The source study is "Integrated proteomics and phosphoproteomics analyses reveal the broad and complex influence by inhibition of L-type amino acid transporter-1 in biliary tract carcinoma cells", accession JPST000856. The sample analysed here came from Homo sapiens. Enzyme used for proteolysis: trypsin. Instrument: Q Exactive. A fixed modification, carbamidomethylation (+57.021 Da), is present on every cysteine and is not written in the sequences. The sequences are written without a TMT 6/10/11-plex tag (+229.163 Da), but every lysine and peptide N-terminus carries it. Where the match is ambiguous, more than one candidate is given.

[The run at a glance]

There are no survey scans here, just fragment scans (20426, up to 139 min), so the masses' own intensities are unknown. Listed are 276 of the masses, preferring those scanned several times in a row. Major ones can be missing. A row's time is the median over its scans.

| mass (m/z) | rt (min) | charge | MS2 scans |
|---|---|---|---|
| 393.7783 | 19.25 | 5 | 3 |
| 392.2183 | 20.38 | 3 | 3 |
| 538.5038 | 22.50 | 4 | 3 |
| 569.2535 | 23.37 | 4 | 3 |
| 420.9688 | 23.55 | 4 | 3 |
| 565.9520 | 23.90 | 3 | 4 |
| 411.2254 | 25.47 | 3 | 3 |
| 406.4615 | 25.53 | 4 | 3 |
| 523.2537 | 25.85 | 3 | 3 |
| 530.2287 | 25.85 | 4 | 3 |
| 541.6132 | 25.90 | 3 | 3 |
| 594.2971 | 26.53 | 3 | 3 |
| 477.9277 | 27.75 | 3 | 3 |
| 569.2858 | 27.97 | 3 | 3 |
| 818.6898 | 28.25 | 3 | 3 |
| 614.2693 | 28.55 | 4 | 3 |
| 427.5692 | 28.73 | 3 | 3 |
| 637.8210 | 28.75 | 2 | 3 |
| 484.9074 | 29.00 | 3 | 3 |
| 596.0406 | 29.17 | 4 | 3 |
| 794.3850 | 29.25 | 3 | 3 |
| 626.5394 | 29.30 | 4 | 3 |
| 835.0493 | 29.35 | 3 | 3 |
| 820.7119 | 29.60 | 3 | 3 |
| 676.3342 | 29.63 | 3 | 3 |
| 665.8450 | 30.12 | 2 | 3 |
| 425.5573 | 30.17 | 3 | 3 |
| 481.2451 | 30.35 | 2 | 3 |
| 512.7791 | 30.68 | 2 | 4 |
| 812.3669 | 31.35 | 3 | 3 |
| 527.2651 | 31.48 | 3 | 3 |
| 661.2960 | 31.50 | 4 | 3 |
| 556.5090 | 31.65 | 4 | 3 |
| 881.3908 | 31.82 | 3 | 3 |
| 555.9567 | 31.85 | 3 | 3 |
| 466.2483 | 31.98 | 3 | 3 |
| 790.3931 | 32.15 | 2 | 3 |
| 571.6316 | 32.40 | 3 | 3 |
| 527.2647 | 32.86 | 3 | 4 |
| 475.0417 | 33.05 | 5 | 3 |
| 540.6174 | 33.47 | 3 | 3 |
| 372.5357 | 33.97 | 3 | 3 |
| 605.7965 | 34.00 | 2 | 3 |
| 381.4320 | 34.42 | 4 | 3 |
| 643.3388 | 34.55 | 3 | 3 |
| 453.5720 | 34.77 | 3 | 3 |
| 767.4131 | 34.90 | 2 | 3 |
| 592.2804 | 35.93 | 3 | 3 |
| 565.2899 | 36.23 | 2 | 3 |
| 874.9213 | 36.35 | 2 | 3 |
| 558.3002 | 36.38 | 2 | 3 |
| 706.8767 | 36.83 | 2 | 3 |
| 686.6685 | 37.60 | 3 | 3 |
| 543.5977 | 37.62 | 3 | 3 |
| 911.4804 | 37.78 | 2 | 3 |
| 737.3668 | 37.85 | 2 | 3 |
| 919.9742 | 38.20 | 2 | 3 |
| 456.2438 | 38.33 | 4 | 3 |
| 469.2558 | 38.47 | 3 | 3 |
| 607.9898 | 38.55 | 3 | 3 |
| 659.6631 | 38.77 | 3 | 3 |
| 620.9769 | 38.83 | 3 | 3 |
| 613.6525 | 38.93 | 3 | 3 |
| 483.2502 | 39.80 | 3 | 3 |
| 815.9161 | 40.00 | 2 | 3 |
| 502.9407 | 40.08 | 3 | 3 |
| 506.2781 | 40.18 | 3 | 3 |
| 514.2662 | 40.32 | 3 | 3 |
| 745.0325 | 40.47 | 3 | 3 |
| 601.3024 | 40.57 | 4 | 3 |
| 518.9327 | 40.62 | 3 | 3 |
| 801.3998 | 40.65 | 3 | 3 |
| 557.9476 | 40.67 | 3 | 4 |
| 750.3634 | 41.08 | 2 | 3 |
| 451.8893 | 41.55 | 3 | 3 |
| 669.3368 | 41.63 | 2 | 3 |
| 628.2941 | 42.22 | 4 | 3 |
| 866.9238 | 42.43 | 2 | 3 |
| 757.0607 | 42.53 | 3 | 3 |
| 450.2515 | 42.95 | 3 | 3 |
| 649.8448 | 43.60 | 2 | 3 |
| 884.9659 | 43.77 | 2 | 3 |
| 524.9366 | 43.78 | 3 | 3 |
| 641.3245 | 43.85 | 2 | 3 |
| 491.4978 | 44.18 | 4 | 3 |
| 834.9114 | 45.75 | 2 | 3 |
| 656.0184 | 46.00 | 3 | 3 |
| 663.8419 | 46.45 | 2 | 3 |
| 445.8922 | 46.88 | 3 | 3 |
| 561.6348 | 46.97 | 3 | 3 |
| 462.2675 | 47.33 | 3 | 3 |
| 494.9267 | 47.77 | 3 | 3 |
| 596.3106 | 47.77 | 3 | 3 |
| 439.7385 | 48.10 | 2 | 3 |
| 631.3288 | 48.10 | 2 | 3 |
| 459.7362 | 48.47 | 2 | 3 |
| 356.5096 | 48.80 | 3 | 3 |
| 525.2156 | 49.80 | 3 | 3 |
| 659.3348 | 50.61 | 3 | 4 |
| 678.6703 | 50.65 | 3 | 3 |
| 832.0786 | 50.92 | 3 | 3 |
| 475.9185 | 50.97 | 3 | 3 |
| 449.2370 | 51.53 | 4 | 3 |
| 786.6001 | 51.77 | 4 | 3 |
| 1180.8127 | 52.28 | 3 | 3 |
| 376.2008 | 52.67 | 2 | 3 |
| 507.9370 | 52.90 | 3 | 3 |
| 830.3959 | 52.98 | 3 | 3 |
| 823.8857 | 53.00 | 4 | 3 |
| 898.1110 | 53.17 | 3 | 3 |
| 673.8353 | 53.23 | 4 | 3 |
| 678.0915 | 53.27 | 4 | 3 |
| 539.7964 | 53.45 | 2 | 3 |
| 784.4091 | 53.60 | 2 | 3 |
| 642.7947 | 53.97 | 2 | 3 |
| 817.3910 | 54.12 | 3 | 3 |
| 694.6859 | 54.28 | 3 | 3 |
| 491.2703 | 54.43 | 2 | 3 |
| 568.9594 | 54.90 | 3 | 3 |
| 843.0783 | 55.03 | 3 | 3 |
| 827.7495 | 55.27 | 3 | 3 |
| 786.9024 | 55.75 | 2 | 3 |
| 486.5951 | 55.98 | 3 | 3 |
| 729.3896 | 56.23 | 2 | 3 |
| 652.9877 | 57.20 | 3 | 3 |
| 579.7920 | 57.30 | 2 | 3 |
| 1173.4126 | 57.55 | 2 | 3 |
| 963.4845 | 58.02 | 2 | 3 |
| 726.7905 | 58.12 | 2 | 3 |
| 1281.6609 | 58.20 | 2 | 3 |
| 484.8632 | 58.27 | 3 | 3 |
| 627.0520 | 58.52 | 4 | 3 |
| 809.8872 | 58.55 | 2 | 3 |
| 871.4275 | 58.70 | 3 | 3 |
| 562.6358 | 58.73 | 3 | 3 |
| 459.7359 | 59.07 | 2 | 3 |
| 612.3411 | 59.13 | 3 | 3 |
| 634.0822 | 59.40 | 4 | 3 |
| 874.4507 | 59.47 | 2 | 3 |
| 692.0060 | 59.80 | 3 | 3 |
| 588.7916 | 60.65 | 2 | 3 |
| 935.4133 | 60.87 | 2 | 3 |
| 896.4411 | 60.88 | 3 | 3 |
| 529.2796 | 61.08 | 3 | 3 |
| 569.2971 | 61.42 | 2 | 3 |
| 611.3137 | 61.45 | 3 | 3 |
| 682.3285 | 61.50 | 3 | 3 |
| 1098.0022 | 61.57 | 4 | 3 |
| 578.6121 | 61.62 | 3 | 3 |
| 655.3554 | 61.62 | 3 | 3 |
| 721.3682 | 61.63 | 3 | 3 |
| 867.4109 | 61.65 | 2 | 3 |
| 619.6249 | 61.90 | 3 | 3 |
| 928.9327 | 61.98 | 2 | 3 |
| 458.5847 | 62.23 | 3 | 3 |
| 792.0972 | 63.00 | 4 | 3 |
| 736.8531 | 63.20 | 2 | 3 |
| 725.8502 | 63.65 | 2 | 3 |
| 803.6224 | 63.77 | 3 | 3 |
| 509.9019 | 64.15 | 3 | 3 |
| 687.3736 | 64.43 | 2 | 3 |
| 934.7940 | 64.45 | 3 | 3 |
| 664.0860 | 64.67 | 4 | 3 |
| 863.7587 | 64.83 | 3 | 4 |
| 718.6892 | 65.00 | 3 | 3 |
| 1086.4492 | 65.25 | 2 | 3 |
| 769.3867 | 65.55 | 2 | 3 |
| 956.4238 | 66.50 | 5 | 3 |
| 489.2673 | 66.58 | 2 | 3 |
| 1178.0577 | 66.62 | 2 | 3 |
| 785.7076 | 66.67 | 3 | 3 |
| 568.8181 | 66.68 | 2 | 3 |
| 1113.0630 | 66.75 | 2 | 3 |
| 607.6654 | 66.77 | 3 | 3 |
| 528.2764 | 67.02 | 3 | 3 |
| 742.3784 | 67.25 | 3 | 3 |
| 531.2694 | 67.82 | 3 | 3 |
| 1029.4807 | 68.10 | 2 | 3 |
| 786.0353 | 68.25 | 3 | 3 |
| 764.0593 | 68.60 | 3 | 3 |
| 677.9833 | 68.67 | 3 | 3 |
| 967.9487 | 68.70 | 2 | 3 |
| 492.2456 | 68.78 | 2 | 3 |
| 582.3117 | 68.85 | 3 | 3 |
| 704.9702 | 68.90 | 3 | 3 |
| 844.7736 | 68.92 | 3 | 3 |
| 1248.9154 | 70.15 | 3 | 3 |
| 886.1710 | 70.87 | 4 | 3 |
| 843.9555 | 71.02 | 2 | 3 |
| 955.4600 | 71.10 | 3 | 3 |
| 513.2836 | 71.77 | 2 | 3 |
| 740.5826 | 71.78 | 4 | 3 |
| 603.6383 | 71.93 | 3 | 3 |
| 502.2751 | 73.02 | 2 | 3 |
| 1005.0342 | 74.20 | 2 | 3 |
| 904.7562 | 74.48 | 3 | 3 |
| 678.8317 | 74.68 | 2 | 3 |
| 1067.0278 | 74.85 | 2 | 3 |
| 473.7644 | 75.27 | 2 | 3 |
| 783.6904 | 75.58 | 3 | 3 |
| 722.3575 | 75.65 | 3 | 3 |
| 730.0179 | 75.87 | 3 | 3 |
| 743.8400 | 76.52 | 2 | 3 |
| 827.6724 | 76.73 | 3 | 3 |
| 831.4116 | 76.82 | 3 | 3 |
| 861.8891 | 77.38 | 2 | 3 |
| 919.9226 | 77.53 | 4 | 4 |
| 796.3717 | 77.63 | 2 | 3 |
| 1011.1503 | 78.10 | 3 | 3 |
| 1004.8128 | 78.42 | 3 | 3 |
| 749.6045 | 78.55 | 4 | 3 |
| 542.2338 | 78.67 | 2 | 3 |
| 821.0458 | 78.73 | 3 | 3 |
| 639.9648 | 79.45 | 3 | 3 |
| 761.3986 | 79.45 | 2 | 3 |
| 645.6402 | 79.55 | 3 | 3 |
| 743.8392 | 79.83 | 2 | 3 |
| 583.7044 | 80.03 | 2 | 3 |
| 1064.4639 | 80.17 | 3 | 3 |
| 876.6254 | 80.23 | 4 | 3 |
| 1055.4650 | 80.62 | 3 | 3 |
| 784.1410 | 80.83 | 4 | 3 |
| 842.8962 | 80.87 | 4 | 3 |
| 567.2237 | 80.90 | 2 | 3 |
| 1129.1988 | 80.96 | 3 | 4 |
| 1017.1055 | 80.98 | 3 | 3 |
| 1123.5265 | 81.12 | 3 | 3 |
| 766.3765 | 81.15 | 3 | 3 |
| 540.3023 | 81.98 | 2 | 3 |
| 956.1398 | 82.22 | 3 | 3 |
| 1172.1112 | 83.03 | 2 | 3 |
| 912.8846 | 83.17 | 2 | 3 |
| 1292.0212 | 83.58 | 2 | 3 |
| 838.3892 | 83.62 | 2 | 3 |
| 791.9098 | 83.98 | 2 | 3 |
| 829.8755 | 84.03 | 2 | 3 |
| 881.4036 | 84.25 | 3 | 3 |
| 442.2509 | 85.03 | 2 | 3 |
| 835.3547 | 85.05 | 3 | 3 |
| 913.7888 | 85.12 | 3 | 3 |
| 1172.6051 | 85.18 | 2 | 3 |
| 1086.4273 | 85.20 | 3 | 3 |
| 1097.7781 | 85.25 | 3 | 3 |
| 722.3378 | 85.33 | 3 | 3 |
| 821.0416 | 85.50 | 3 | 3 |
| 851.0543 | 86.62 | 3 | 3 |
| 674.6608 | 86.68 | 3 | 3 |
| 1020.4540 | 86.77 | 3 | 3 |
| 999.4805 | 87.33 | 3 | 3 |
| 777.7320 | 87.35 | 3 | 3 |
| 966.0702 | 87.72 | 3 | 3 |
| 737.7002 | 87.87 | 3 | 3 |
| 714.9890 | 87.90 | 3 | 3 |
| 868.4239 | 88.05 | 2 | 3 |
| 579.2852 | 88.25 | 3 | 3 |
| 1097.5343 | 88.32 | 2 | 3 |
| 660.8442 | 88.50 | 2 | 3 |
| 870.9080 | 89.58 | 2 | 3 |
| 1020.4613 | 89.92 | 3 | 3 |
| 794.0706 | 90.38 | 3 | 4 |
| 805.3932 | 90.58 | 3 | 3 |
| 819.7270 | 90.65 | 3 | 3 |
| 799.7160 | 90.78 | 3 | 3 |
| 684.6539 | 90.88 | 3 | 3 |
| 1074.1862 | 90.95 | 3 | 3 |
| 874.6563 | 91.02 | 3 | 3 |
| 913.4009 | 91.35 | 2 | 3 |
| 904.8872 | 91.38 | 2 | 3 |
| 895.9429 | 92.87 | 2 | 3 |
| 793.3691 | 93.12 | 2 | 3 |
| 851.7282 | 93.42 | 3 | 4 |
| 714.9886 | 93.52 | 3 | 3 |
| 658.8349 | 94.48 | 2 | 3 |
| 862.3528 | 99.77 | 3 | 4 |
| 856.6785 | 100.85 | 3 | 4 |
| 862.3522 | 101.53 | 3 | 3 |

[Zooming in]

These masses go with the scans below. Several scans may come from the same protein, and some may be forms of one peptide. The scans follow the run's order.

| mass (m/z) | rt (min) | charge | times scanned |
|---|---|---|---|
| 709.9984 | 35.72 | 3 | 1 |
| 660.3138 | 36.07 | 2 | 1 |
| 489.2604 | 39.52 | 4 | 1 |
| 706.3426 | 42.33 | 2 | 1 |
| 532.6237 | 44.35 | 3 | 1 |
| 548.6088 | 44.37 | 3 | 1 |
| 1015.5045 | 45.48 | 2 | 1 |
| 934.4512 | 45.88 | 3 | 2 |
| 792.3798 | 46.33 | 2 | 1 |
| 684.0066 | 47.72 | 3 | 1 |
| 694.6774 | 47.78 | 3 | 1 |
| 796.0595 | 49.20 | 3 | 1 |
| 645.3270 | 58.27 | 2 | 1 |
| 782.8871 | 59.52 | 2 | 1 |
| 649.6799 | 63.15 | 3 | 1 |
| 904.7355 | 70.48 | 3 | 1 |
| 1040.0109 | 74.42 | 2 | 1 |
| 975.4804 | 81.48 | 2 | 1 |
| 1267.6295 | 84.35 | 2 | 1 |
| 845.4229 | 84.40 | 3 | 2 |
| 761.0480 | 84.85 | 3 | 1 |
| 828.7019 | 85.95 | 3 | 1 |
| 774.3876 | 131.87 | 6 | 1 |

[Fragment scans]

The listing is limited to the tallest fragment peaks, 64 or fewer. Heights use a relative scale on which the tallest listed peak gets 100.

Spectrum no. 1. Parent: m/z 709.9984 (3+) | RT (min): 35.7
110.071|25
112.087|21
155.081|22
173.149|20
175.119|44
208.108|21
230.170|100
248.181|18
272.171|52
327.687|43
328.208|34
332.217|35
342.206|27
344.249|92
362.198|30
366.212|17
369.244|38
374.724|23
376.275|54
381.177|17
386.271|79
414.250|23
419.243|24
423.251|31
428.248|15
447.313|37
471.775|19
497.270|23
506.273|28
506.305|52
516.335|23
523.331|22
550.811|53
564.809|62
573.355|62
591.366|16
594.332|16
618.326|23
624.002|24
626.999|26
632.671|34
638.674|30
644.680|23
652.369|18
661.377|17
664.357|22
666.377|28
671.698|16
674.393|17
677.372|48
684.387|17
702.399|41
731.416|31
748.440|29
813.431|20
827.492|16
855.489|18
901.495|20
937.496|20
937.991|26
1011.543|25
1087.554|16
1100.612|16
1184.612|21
Peak annotations:
mz,ion
175.119,y1 +R
272.171,y2 +P
327.687,y5++ +PER
386.271,b1 +R
342.206,b4++ +PAE
855.489,b6 +AT
428.248,b6++
362.198,y6-H3PO4++
666.377,b4-NH3
419.243,b6-H2O++
1011.543,b8-H3PO4
506.273,b8-H3PO4++
827.492,a6
112.087,Imm-R-NH3
230.170,whole tag
ID: RPAEATSS(+79.97)PTS(+79.97)PERPR
ID confidence: 0.75
Lower-ranked matches: RPAEATS(+79.97)SPTS(+79.97)PERPR (0.10); RPAEATSSPT(+79.97)S(+79.97)PERPR (0.05)
From: Multiple myeloma tumor-associated protein 2 (MMTAG2, Q9BU76)

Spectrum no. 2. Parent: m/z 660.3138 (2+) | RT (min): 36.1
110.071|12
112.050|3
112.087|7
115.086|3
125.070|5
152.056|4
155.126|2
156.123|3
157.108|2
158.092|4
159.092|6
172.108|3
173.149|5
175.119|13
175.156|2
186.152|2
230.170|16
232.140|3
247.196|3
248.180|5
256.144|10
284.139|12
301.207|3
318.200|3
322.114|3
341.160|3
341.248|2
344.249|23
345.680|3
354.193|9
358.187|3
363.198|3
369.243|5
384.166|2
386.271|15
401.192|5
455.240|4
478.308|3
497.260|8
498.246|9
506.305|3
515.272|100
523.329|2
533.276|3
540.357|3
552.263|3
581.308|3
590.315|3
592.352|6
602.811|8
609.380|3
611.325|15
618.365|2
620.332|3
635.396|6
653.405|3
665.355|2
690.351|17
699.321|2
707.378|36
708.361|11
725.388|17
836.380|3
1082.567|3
Peak annotations:
mz,ion
175.119,y1 +R
232.140,y2 +G
515.272,y4 +PW
386.271,b1 +R
523.329,b2 +H
157.108,y1-H2O
158.092,y1-NH3
401.192,y3-NH3
497.260,y4-H2O
498.246,y4-NH3
699.321,y6-H3PO4
836.380,y7-H3PO4
506.305,b2-NH3
592.352,b3-H3PO4
707.378,b4-H3PO4
354.193,b4-H3PO4++
611.325,p-H3PO4++
256.144,internal PW-CO
284.139,internal PW
341.160,internal PWG
110.071,Imm-H
112.087,Imm-R-NH3
159.092,Imm-W
230.170,whole tag
ID: RHS(+79.97)DPWGR
ID confidence: 0.99
From: PHD finger protein 3 (PHF3, Q92576)

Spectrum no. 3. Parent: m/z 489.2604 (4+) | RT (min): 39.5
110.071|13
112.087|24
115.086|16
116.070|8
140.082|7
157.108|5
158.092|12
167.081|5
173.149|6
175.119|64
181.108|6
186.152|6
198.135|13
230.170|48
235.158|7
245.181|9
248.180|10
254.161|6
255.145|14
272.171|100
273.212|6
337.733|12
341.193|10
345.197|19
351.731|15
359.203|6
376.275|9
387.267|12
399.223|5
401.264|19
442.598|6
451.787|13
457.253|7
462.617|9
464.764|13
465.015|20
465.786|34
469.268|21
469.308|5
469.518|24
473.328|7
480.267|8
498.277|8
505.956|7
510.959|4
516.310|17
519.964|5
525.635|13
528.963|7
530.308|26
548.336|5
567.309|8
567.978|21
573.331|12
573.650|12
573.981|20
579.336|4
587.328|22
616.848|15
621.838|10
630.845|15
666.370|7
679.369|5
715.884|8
Peak annotations:
mz,ion
175.119,y1 +R
272.171,y2 +P
345.197,b1 +D
351.731,b2++ +K
401.264,b3++ +V
465.786,b4++ +E
530.308,b5++ +E
587.328,b6++ +N
630.845,b7++ +S
505.956,b9+++ +VR
157.108,y1-H2O
158.092,y1-NH3
254.161,y2-H2O
255.145,y2-NH3
341.193,y3-H3PO4
399.223,y7-H3PO4++
621.838,b7-H2O++
464.764,p-H3PO4++++
457.253,internal NSVR
112.087,Imm-R-NH3
230.170,whole tag
465.015,p-H3PO4++++ isotope
ID: DKVEENSVRS(+79.97)PR
ID confidence: 0.75
Lower-ranked matches: DKVEENS(+79.97)VRSPR (0.25)
From: PHD finger protein 3 (PHF3, Q92576)

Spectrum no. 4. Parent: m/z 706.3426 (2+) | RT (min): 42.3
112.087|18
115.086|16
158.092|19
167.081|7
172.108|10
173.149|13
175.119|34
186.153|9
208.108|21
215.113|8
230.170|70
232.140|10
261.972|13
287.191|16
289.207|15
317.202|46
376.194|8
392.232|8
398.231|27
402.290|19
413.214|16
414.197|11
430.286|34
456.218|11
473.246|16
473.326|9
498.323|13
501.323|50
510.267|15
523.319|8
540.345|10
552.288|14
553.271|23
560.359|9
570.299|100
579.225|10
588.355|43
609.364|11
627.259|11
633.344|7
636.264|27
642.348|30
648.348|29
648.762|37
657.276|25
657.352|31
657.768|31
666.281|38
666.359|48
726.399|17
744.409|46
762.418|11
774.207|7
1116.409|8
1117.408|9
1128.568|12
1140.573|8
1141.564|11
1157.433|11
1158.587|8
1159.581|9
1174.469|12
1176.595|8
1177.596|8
Peak annotations:
mz,ion
175.119,y1 +R
232.140,y2 +G
376.194,y4 +GS
473.246,y5 +P
570.299,y6 +P
317.202,b1 +S
430.286,b2 +L
501.323,b3 +A
588.355,b4 +S
158.092,y1-NH3
215.113,y2-NH3
456.218,y5-NH3
552.288,y6-H2O
553.271,y6-NH3
744.409,b6-H3PO4
289.207,a1
402.290,a2
473.326,a3
560.359,a4
657.352,p-H3PO4++
112.087,Imm-R-NH3
230.170,whole tag
ID: SLASSS(+79.97)PPGSGR
ID confidence: 0.85
Lower-ranked matches: SLASS(+79.97)SPPGSGR (0.10)
From: Liprin-alpha-1 (PPFIA1, Q13136)

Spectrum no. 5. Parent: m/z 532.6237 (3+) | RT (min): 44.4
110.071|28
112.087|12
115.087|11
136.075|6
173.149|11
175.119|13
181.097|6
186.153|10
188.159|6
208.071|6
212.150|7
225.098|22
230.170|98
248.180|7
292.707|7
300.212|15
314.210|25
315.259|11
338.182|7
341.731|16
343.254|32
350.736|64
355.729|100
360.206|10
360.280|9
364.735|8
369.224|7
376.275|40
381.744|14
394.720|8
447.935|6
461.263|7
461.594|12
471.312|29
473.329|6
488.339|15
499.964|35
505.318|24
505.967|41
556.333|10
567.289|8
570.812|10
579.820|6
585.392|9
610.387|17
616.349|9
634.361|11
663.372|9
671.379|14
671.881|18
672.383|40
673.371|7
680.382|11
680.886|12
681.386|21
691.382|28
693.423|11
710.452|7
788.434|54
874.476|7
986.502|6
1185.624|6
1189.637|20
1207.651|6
Peak annotations:
mz,ion
376.275,y1 +K
505.318,y2 +E
634.361,y3 +E
691.382,y4 +G
788.434,y5 +P
394.720,y5++
343.254,b1 +L
471.312,b2 +Q
314.210,b3++ +R
616.349,y3-H2O
673.371,y4-H2O
610.387,b3-NH3
710.452,b4-H3PO4
355.729,b4-H3PO4++
315.259,a1
499.964,p-H3PO4+++
112.087,Imm-R-NH3
230.170,whole tag
ID: LQRT(+79.97)PGEEK
ID confidence: 0.99
From: RNA-binding protein FXR1 (FXR1, P51114)

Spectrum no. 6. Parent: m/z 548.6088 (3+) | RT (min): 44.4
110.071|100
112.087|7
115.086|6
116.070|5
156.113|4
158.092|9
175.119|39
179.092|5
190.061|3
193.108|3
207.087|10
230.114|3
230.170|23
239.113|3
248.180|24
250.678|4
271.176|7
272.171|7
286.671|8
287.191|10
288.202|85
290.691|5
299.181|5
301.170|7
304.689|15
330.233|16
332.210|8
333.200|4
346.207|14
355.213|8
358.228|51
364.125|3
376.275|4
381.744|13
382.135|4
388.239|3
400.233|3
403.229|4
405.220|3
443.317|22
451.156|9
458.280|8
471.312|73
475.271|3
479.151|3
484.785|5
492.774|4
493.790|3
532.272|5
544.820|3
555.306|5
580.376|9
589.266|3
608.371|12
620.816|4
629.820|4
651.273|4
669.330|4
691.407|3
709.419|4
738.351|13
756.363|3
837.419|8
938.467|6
Peak annotations:
mz,ion
175.119,y1 +R
288.202,y2 +I
403.229,y3 +D
532.272,y4 +E
669.330,y5 +H
287.191,b1 +G
358.228,b2 +A
471.312,b3 +L
608.371,b4 +H
304.689,b4++
709.419,b5 +T
355.213,b5++
158.092,y1-NH3
271.176,y2-NH3
738.351,y6-H3PO4
837.419,y7-H3PO4
938.467,y8-H3PO4
691.407,b5-H2O
346.207,b5-H2O++
629.820,b10-H3PO4++
330.233,a2
443.317,a3
580.376,a4
239.113,internal HT
364.125,internal HED-H2O
382.135,internal HED
110.071,Imm-H
112.087,Imm-R-NH3
230.170,whole tag
ID: GALHTVS(+79.97)HEDIR
ID confidence: 0.98
From: Liprin-alpha-1 (PPFIA1, Q13136)

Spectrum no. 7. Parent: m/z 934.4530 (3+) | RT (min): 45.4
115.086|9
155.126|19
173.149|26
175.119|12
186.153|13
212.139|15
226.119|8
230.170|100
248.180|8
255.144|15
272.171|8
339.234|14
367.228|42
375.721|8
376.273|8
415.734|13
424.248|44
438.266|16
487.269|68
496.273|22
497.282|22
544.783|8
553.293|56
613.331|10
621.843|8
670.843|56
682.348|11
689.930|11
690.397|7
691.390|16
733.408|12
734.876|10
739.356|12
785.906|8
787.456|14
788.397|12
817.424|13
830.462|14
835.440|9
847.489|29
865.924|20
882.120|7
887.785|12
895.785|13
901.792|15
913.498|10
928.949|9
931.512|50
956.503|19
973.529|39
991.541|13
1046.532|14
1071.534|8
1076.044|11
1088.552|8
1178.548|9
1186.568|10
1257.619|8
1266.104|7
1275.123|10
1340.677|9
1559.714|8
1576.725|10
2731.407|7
Peak annotations:
mz,ion
175.119,y1 +R
272.171,y2 +P
497.282,y4 +PQ
375.721,y6++ +PR
847.489,y7 +P
424.248,y7++
367.228,b1 +H
438.266,b2 +A
553.293,b3 +D
739.356,b5 +GE
613.331,b7++ +KE
1340.677,b8 +D
670.843,b8++
734.876,b9++ +Q
865.924,b11++ +FN(+0.98)
255.144,y2-NH3
733.408,y6-NH3
830.462,y7-NH3
415.734,y7-NH3++
973.529,y9-H3PO4
487.269,y9-H3PO4++
1088.552,y10-H3PO4
544.783,y10-H3PO4++
682.348,y12-H3PO4++
1076.044,y17-H3PO4++
928.949,b13-H3PO4++
339.234,a1
901.792,p-H3PO4+++
226.119,internal PQ
230.170,whole tag
ID: HADGEKEDQFN(+0.98)GS(+79.97)PPRPQPR
ID confidence: 0.90
From: Protein virilizer homolog (VIRMA, Q69YN4)

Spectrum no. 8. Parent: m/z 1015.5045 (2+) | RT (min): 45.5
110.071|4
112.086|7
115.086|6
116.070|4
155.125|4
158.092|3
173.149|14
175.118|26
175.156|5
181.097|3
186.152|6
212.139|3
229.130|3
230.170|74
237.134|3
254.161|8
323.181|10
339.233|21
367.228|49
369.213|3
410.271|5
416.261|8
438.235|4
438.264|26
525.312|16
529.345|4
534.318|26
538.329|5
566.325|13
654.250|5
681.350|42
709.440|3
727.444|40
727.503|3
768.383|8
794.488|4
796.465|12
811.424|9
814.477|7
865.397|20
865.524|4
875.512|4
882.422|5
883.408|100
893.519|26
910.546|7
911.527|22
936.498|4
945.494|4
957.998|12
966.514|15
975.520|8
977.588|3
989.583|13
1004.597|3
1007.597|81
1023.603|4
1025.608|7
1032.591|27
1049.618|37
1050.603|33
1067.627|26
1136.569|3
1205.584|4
Peak annotations:
mz,ion
175.118,y1 +R
416.261,y4 +GIA
529.345,y5 +L
727.444,y7 +PT
367.228,b1 +H
438.264,b2 +A
566.325,b3 +Q
681.350,b4 +D
768.383,b5 +S
883.408,b6 +D
1136.569,b8 +PR
158.092,y1-NH3
229.130,y2-NH3
709.440,y7-H2O
796.465,y8-H3PO4
1049.618,y10-H3PO4
525.312,y10-H3PO4++
865.397,b6-H2O
1205.584,b9-H3PO4
339.233,a1
410.271,a2
538.329,a3
966.514,p-H3PO4++
254.161,internal PR
369.213,internal PTLG
110.071,Imm-H
112.086,Imm-R-NH3
230.170,whole tag
ID: HAQDSDPRS(+79.97)PTLGIAR
ID confidence: 0.98
From: Cell division cycle-associated protein 3 (CDCA3, Q99618)

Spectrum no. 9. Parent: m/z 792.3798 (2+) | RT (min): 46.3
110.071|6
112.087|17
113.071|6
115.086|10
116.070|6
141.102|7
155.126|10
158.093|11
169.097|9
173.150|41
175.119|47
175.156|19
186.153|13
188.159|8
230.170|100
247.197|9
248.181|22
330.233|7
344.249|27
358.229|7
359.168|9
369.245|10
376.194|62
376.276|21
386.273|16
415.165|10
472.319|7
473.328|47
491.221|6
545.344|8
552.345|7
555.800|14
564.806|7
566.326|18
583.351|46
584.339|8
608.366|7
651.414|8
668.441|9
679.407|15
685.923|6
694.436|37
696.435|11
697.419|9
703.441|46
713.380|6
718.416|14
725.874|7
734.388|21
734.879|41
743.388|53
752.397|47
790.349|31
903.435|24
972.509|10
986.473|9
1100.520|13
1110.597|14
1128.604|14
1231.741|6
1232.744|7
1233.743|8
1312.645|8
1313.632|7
Peak annotations:
mz,ion
175.119,y1 +R
376.194,y3 +NS
491.221,y4 +D
790.349,y7 +PAM
903.435,y8 +L
386.273,b1 +R
158.093,y1-NH3
359.168,y3-NH3
986.473,y9-H3PO4
1100.520,y10-H3PO4
583.351,b3-H3PO4
696.435,b4-H3PO4
1110.597,b8-H3PO4
555.800,b8-H3PO4++
472.319,a2
743.388,p-H3PO4++
415.165,internal PAMD
112.087,Imm-R-NH3
230.170,whole tag
ID: RNT(+79.97)LPAMDNSR
ID confidence: 0.99
From: GRB2-associated-binding protein 2 (GAB2, Q9UQC2)

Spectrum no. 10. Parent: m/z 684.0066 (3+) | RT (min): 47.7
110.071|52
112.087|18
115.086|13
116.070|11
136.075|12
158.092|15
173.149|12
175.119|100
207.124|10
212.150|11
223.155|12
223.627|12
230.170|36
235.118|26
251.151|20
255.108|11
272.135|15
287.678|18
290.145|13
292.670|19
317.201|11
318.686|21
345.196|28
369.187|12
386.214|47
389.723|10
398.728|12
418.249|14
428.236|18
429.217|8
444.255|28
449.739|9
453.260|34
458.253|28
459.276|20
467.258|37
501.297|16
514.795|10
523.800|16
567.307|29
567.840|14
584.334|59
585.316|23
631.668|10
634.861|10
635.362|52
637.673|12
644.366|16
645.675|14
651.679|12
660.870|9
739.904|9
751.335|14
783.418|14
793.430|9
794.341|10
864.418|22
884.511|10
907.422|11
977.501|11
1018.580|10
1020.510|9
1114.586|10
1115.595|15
Peak annotations:
mz,ion
175.119,y1 +R
290.145,y2 +D
223.627,y3++ +R
345.196,b1 +D
501.297,b2 +R
251.151,b2++
158.092,y1-NH3
272.135,y2-H2O
428.236,y3-H2O
429.217,y3-NH3
794.341,y6-NH3
907.422,y7-NH3
1020.510,y8-NH3
584.334,b3-H3PO4
292.670,b3-H3PO4++
389.723,b5-H3PO4++
458.253,b6-H3PO4++
514.795,b7-H3PO4++
317.201,a1
110.071,Imm-H
112.087,Imm-R-NH3
136.075,Imm-Y
230.170,whole tag
ID: DRT(+79.97)PPHLLYSDRDR
ID confidence: 0.99
From: Putative RNA-binding protein 15B (RBM15B, Q8NDT2)

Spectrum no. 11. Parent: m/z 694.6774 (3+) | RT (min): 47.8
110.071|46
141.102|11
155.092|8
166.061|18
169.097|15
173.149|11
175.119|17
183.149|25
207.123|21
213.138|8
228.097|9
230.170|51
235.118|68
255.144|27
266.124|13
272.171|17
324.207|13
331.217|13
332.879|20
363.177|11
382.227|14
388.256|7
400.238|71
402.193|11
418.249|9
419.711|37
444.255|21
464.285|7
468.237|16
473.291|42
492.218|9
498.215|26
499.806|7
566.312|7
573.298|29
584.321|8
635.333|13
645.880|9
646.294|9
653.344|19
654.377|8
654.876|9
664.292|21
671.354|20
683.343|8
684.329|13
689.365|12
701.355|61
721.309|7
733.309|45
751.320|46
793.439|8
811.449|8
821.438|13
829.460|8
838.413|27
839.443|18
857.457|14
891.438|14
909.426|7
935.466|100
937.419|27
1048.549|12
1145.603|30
Peak annotations:
mz,ion
175.119,y1 +R
272.171,y2 +P
444.255,y4 +AT
573.298,y5 +E
701.355,y6 +Q
838.413,y7 +H
419.711,y7++
935.466,y8 +P
468.237,y8++
1048.549,y9 +L
1145.603,y10 +P
331.217,b1 +T
498.215,b2 +S(+79.97)
937.419,b7
255.144,y2-NH3
683.343,y6-H2O
684.329,y6-NH3
400.238,b2-H3PO4
584.321,b4-H3PO4
664.292,b4-H2O
671.354,b5-H3PO4
751.320,b5-H2O
839.443,b7-H3PO4
909.426,a7
141.102,internal PA-CO
169.097,internal PA
207.123,internal PH-CO
235.118,internal PH
266.124,internal HQ
363.177,internal PHQ
492.218,internal PHQE
110.071,Imm-H
230.170,whole tag
ID: TS(+79.97)PSSPAPLPHQEATPR
ID confidence: 0.95
From: Anion exchange protein 2 (SLC4A2, P04920)

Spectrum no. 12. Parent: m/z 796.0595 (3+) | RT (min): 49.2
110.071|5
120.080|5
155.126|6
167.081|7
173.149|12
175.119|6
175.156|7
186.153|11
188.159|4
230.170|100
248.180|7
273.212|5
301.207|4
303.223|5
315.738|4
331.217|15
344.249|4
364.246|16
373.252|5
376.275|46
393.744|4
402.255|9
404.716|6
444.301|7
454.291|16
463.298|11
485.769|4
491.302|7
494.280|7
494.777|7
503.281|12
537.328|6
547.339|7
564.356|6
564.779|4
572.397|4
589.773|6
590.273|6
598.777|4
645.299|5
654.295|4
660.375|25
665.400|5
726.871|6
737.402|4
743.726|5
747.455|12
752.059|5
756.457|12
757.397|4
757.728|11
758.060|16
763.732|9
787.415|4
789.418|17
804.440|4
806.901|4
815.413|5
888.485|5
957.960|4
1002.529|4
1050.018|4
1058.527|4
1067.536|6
Peak annotations:
mz,ion
376.275,y1 +K
491.302,y2 +D
402.255,y4++ +RR
503.281,y6++ +SD
331.217,b1 +T
444.301,b2 +L
660.375,b4 +TD
789.418,b5 +E
888.485,b6 +V
1002.529,b7 +N
393.744,y4-NH3++
494.280,y6-H2O++
494.777,y6-NH3++
303.223,a1
230.170,whole tag
ID: TLTDEVNS(+79.97)PDSDRRDK
ID confidence: 0.65
Lower-ranked matches: TLTDEVNSPDS(+79.97)DRRDK (0.30)
From: SWI/SNF complex subunit SMARCC2 (SMARCC2, Q8TAQ2)

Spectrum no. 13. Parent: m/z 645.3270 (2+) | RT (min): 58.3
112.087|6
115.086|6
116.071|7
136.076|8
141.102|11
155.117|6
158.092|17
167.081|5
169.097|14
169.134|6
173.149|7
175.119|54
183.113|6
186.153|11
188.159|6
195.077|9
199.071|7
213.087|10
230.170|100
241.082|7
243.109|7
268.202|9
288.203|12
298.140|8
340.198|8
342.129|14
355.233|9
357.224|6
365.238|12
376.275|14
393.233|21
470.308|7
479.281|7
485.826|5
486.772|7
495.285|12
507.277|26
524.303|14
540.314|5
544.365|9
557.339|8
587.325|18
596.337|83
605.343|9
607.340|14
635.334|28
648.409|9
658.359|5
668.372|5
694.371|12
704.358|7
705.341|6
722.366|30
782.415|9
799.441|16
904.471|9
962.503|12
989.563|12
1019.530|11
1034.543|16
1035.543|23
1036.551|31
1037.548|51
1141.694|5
Peak annotations:
mz,ion
175.119,y1 +R
288.203,y2 +L
393.233,b1 +Y
507.277,b2 +N
635.334,b3 +Q
722.366,b4 +S
158.092,y1-NH3
357.224,y3-H3PO4
470.308,y4-H3PO4
557.339,y5-H3PO4
799.441,y7-H3PO4
704.358,b4-H2O
705.341,b4-NH3
904.471,b6-H3PO4
365.238,a1
479.281,a2
607.340,a3
694.371,a4
596.337,p-H3PO4++
112.087,Imm-R-NH3
136.076,Imm-Y
230.170,whole tag
ID: YNQSIS(+79.97)LR
ID confidence: 0.99
From: Solute carrier family 53 member 1 (XPR1, Q9UBH6)

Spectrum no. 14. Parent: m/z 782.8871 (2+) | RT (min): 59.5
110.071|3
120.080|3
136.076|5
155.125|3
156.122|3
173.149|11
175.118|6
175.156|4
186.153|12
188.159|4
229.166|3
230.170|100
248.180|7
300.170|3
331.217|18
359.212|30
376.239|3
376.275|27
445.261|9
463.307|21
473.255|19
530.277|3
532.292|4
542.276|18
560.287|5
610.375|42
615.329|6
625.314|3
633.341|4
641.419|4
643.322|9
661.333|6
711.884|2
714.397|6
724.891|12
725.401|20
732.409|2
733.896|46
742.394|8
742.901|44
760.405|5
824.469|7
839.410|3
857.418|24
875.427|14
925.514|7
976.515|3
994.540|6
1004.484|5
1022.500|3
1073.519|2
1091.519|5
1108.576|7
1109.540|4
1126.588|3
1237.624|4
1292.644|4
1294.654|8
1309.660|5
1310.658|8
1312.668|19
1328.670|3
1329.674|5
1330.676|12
Peak annotations:
mz,ion
376.275,y1 +K
463.307,y2 +S
610.375,y3 +F
725.401,y4 +D
824.469,y5 +V
925.514,y6 +T
359.212,b1 +E
473.255,b2 +N
994.540,y7-H3PO4
1108.576,y8-H3PO4
542.276,b3-H3PO4
643.322,b4-H3PO4
742.394,b5-H3PO4
857.418,b6-H3PO4
1004.484,b7-H3PO4
1091.519,b8-H3PO4
331.217,a1
445.261,a2
733.896,p-H3PO4++
120.080,Imm-F
230.170,whole tag
ID: ENS(+79.97)TVDFSK
ID confidence: 0.55
Lower-ranked matches: ENST(+79.97)VDFSK (0.45)
From: Sodium bicarbonate cotransporter 3 (SLC4A7, Q9Y6M7) (or a close relative)

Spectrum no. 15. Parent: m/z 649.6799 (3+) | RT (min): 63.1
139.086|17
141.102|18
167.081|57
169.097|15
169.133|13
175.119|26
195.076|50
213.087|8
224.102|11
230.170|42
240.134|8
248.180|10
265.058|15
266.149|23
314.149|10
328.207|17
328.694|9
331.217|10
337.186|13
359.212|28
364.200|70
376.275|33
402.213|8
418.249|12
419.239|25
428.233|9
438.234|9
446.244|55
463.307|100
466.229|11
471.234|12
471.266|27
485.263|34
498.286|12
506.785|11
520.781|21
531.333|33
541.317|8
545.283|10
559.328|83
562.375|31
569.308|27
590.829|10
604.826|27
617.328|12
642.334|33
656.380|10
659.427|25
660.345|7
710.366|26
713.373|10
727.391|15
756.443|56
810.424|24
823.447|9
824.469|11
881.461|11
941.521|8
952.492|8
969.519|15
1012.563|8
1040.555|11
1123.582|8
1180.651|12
Peak annotations:
mz,ion
376.275,y1 +K
463.307,y2 +S
562.375,y3 +V
659.427,y4 +P
359.212,b1 +E
446.244,b2 +S
559.328,b3 +L
656.380,b4 +P
824.469,b6 +PA
428.233,b2-H2O
541.317,b3-H2O
331.217,a1
418.249,a2
531.333,a3
240.134,internal PAA
266.149,internal PPA
337.186,internal PPAA
466.229,internal PPAAE
230.170,whole tag
ID: ESLPPAAEPS(+79.97)PVSK
ID confidence: 0.99
From: p21-activated protein kinase-interacting protein 1 (PAK1IP1, Q9NWT1)

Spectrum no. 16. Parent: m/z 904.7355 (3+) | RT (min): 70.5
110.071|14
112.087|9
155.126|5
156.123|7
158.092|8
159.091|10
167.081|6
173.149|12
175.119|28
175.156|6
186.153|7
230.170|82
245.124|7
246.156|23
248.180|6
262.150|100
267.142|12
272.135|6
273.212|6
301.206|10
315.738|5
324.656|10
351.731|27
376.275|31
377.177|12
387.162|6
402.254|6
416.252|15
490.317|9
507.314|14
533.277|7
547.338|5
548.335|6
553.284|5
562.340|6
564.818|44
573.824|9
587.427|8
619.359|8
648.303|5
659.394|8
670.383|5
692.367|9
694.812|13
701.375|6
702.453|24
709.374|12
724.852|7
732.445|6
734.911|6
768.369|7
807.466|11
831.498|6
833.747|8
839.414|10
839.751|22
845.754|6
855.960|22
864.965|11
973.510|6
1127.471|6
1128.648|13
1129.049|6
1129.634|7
Peak annotations:
mz,ion
175.119,y1 +R
262.150,y2 +S
377.177,y3 +D
533.277,y4 +R
267.142,y4++
648.303,y5 +D
324.656,y5++
587.427,b1 +K
702.453,b2 +D
351.731,b2++
831.498,b3 +E
416.252,b3++
158.092,y1-NH3
245.124,y2-NH3
694.812,y12-H3PO4++
564.818,b6-H3PO4++
272.135,internal DR
387.162,internal DDR
112.087,Imm-R-NH3
159.091,Imm-W
230.170,whole tag
ID: KDELS(+79.97)DWS(+79.97)LAGEDDRDSR
ID confidence: 0.99
From: RNA-binding protein FXR1 (FXR1, P51114)

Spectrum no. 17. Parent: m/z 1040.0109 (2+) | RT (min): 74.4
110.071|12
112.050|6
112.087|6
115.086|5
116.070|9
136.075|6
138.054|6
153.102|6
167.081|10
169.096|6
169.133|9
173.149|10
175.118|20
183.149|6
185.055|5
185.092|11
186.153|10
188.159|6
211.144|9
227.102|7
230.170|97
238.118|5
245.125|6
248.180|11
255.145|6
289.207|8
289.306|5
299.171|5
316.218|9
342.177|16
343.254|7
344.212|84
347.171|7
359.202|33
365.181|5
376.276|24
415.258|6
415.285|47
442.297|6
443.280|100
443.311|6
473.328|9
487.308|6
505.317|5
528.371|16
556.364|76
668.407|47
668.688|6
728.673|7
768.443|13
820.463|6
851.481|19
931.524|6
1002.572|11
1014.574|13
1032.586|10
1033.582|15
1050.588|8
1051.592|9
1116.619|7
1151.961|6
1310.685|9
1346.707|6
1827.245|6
Peak annotations:
mz,ion
175.118,y1 +R
359.202,y3 +PS
668.407,y6 +PLV
344.212,b1 +N
443.280,b2 +V
556.364,b3 +I
768.443,b5 +PD
245.125,y2-NH3
342.177,y3-NH3
1032.586,y10-H3PO4
851.481,b6-H3PO4
316.218,a1
415.285,a2
528.371,a3
167.081,internal PS-H2O
183.149,internal IP-CO
185.092,internal PS
211.144,internal IP
112.087,Imm-R-NH3
230.170,whole tag
ID: NVIPDT(+79.97)PPST(+79.97)PLVPSR
ID confidence: 0.75
Lower-ranked matches: NVIPDT(+79.97)PPS(+79.97)TPLVPSR (0.20)
From: A-kinase anchor protein 11 (AKAP11, Q9UKA4)

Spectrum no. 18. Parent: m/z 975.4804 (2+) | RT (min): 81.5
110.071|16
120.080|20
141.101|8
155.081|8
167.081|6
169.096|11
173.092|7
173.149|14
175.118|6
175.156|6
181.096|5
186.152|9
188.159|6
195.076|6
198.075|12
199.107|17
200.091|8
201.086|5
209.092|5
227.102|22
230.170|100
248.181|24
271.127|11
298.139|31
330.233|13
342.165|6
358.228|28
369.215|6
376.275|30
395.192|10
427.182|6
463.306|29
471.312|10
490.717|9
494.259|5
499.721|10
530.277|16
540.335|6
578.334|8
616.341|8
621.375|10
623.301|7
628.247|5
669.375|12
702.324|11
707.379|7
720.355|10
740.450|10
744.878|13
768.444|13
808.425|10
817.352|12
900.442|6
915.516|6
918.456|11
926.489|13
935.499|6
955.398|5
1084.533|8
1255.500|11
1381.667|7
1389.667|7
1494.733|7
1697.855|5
Peak annotations:
mz,ion
376.275,y1 +K
463.306,y2 +S
578.334,y3 +D
707.379,y4 +E
808.425,y5 +T
1084.533,y7 +FE
358.228,b1 +Q
471.312,b2 +L
1381.667,y10-H3PO4
540.335,b3-H3PO4
669.375,b4-H3PO4
768.444,b5-H3PO4
915.516,b6-H3PO4
1389.667,b10-H3PO4
330.233,a1
926.489,p-H3PO4++
120.080,Imm-F
230.170,whole tag
ID: QLS(+79.97)EVFETEDSK
ID confidence: 0.99
From: Cell division cycle-associated protein 3 (CDCA3, Q99618)

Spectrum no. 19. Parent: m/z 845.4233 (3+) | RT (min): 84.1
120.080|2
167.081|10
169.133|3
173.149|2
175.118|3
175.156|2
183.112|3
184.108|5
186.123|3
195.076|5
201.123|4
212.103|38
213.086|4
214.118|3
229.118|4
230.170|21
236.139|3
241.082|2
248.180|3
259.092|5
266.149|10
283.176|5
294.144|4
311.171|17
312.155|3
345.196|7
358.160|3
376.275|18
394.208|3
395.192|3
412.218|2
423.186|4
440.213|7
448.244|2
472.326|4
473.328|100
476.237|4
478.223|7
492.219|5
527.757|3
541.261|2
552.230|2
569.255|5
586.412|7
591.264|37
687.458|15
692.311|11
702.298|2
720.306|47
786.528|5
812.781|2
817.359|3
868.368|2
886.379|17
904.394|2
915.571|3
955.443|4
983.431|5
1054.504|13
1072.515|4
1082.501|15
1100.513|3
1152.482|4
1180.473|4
Peak annotations:
mz,ion
376.275,y1 +K
473.328,y2 +P
586.412,y3 +L
687.458,y4 +T
786.528,y5 +V
915.571,y6 +E
345.196,b1 +D
476.237,b2 +M
591.264,b3 +D
720.306,b4 +E
817.359,b5 +P
1180.473,b8 +S(+79.97)PV
702.298,b4-H2O
886.379,b6-H3PO4
983.431,b7-H3PO4
1082.501,b8-H3PO4
448.244,a2
692.311,a4
1152.482,a8
183.112,internal VT-H2O
184.108,internal PN-CO
186.123,internal NV-CO
201.123,internal VT
212.103,internal PN
214.118,internal NV
229.118,internal VE
241.082,internal EE-H2O
259.092,internal EE
311.171,internal VPN
358.160,internal VEE
440.213,internal PNVE
569.255,internal PNVEE
230.170,whole tag
ID: DMDEPS(+79.97)PVPNVEEVTLPK
ID confidence: 0.99
From: SWI/SNF complex subunit SMARCC2 (SMARCC2, Q8TAQ2)

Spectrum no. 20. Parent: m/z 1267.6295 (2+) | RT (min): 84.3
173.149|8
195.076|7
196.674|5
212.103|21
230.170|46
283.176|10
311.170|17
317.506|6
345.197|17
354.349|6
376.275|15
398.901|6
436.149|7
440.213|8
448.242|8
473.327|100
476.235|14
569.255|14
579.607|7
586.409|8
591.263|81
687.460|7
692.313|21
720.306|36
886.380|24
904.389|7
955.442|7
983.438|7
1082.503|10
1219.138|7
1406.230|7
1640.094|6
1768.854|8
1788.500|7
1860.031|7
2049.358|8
The same neutral mass as scan 19, in a different charge state and at about the same time. Recurring here: scan 19's b1, b2, b3, b4, y1, y2, y3 and y4.
Peak annotations:
mz,ion
376.275,y1 +K
473.327,y2 +P
586.409,y3 +L
687.460,y4 +T
345.197,b1 +D
476.235,b2 +M
591.263,b3 +D
720.306,b4 +E
886.380,b6-H3PO4
983.438,b7-H3PO4
1082.503,b8-H3PO4
448.242,a2
692.313,a4
212.103,internal PN
311.170,internal VPN
440.213,internal PNVE
569.255,internal PNVEE
230.170,whole tag
ID: DMDEPS(+79.97)PVPNVEEVTLPK
ID confidence: 0.95
From: SWI/SNF complex subunit SMARCC2 (SMARCC2, Q8TAQ2)

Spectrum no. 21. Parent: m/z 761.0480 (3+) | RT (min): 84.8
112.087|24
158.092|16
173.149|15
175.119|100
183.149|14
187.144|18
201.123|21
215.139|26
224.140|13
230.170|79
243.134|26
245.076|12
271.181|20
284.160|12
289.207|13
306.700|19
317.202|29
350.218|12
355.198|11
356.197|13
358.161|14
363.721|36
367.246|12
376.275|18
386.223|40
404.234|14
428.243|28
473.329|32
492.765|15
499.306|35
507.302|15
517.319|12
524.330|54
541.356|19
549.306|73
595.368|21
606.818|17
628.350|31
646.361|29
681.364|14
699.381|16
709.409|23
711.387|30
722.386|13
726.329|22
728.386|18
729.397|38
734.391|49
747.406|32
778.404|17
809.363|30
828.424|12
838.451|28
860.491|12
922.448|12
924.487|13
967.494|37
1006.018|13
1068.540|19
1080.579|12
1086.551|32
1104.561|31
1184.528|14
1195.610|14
Peak annotations:
mz,ion
175.119,y1 +R
541.356,y4 +PLR
271.181,y4++
306.700,y5++ +A
363.721,y6++ +N
428.243,y7++ +E
492.765,y8++ +E
549.306,y9++ +I
606.818,y10++ +D
778.404,y13++ +TLE
317.202,b1 +S
726.329,b4 +S(+79.97)LE
1184.528,b8
158.092,y1-NH3
524.330,y4-NH3
595.368,y5-NH3
709.409,y6-NH3
838.451,y7-NH3
967.494,y8-NH3
1080.579,y9-NH3
1195.610,y10-NH3
386.223,b2-H3PO4
499.306,b3-H3PO4
628.350,b4-H3PO4
729.397,b5-H3PO4
809.363,b5-H2O
922.448,b6-H2O
1086.551,b8-H3PO4
289.207,a1
728.386,p-H3PO4+++
187.144,internal TL-CO
215.139,internal TL
243.134,internal LE
245.076,internal ED
358.161,internal LED
367.246,internal PLR
112.087,Imm-R-NH3
230.170,whole tag
ID: SS(+79.97)LETLEDIEENAPLRR
ID confidence: 0.80
Lower-ranked matches: SSLET(+79.97)LEDIEENAPLRR (0.10); S(+79.97)SLETLEDIEENAPLRR (0.05)
From: CDK5 and ABL1 enzyme substrate 1 (CABLES1, Q8TDN4)

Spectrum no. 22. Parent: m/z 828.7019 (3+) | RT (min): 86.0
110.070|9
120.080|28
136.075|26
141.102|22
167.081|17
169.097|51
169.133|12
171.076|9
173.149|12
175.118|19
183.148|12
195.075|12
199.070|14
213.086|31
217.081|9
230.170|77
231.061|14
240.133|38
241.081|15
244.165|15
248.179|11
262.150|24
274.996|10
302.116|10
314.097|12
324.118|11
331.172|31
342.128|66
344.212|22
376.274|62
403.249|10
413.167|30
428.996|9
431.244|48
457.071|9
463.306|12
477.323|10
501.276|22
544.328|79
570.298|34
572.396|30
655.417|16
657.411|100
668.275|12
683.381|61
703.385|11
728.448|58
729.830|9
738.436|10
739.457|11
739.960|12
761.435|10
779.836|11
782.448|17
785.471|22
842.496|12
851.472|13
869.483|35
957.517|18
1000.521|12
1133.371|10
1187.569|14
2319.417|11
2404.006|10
Peak annotations:
mz,ion
175.118,y1 +R
262.150,y2 +S
344.212,b1 +N
431.244,b2 +S
544.328,b3 +L
657.411,b4 +L
728.448,b5 +A
785.471,b6 +G
842.496,b7 +G
957.517,b8 +D
1187.569,b10 +DD
331.172,y3-H3PO4
501.276,y5-H3PO4
668.275,y6-H3PO4
403.249,a2
230.170,whole tag
ID: NSLLAGGDDDTMSVIS(+79.97)GIS(+79.97)SR
ID confidence: 0.90
From: Cohesin subunit SA-2 (STAG2, Q8N3U4)

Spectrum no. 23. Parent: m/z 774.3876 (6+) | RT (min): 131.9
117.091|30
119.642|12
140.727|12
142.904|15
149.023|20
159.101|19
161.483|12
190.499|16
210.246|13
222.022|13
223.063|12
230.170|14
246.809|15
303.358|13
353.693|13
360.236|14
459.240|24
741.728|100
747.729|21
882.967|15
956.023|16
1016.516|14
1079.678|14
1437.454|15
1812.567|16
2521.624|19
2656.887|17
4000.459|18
Peak annotations: no assignments
ID: not identified

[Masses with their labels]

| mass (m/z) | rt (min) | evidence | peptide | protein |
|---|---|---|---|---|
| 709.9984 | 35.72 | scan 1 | RPAEATSS(+79.97)PTS(+79.97)PERPR (site uncertain) | MMTAG2 |
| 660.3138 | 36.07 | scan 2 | RHS(+79.97)DPWGR | PHF3 |
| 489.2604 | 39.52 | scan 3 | DKVEENSVRS(+79.97)PR (site uncertain) | PHF3 |
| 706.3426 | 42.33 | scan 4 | SLASSS(+79.97)PPGSGR (site uncertain) | PPFIA1 |
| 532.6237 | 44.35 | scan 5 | LQRT(+79.97)PGEEK | FXR1 |
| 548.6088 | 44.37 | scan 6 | GALHTVS(+79.97)HEDIR | PPFIA1 |
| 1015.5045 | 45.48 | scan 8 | HAQDSDPRS(+79.97)PTLGIAR | CDCA3 |
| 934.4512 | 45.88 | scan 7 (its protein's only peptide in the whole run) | HADGEKEDQFN(+0.98)GS(+79.97)PPRPQPR | VIRMA (rests on one peptide) |
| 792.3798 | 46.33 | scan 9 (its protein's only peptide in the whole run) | RNT(+79.97)LPAMDNSR | GAB2 (rests on one peptide) |
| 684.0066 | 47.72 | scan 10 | DRT(+79.97)PPHLLYSDRDR | RBM15B |
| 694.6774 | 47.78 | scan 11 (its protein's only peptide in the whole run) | TS(+79.97)PSSPAPLPHQEATPR | SLC4A2 (rests on one peptide) |
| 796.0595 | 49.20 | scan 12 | TLTDEVNS(+79.97)PDSDRRDK (site uncertain) | SMARCC2 |
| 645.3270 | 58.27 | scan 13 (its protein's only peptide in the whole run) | YNQSIS(+79.97)LR | XPR1 (rests on one peptide) |
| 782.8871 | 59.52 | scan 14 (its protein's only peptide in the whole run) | ENS(+79.97)TVDFSK (site uncertain) | SLC4A7 (or a close relative) (rests on one peptide) |
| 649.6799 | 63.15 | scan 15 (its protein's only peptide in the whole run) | ESLPPAAEPS(+79.97)PVSK | PAK1IP1 (rests on one peptide) |
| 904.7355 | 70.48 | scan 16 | KDELS(+79.97)DWS(+79.97)LAGEDDRDSR | FXR1 |
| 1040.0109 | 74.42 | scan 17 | NVIPDT(+79.97)PPST(+79.97)PLVPSR (site uncertain) | AKAP11 |
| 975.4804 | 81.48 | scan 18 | QLS(+79.97)EVFETEDSK | CDCA3 |
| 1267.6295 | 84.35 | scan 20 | DMDEPS(+79.97)PVPNVEEVTLPK | SMARCC2 |
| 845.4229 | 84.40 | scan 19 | DMDEPS(+79.97)PVPNVEEVTLPK | SMARCC2 |
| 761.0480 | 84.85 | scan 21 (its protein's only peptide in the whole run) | SS(+79.97)LETLEDIEENAPLRR (site uncertain) | CABLES1 (rests on one peptide) |
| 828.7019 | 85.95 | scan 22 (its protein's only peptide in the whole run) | NSLLAGGDDDTMSVIS(+79.97)GIS(+79.97)SR | STAG2 (rests on one peptide) |
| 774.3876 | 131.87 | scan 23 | unknown | - |

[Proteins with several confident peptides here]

- Scans 2 and 3: 2 peptides of PHD finger protein 3 (PHF3, Q92576). These scans cover residues 116-127 and 1896-1903 of its 2039 residues.
- Scans 4 and 6: 2 peptides of Liprin-alpha-1 (PPFIA1, Q13136). These scans cover residues 688-699 and 757-768 of its 1202 residues.
- Scans 5 and 16: 2 peptides of RNA-binding protein FXR1 (FXR1, P51114). These scans cover residues 416-433 and 594-602 of its 621 residues.
- Scans 8 and 18: 2 peptides of Cell division cycle-associated protein 3 (CDCA3, Q99618). These scans cover residues 60-75 and 92-103 of its 268 residues.
- Scans 12, 19 and 20: 2 peptides of SWI/SNF complex subunit SMARCC2 (SMARCC2, Q8TAQ2). These scans cover residues 276-291 and 342-359 of its 1214 residues.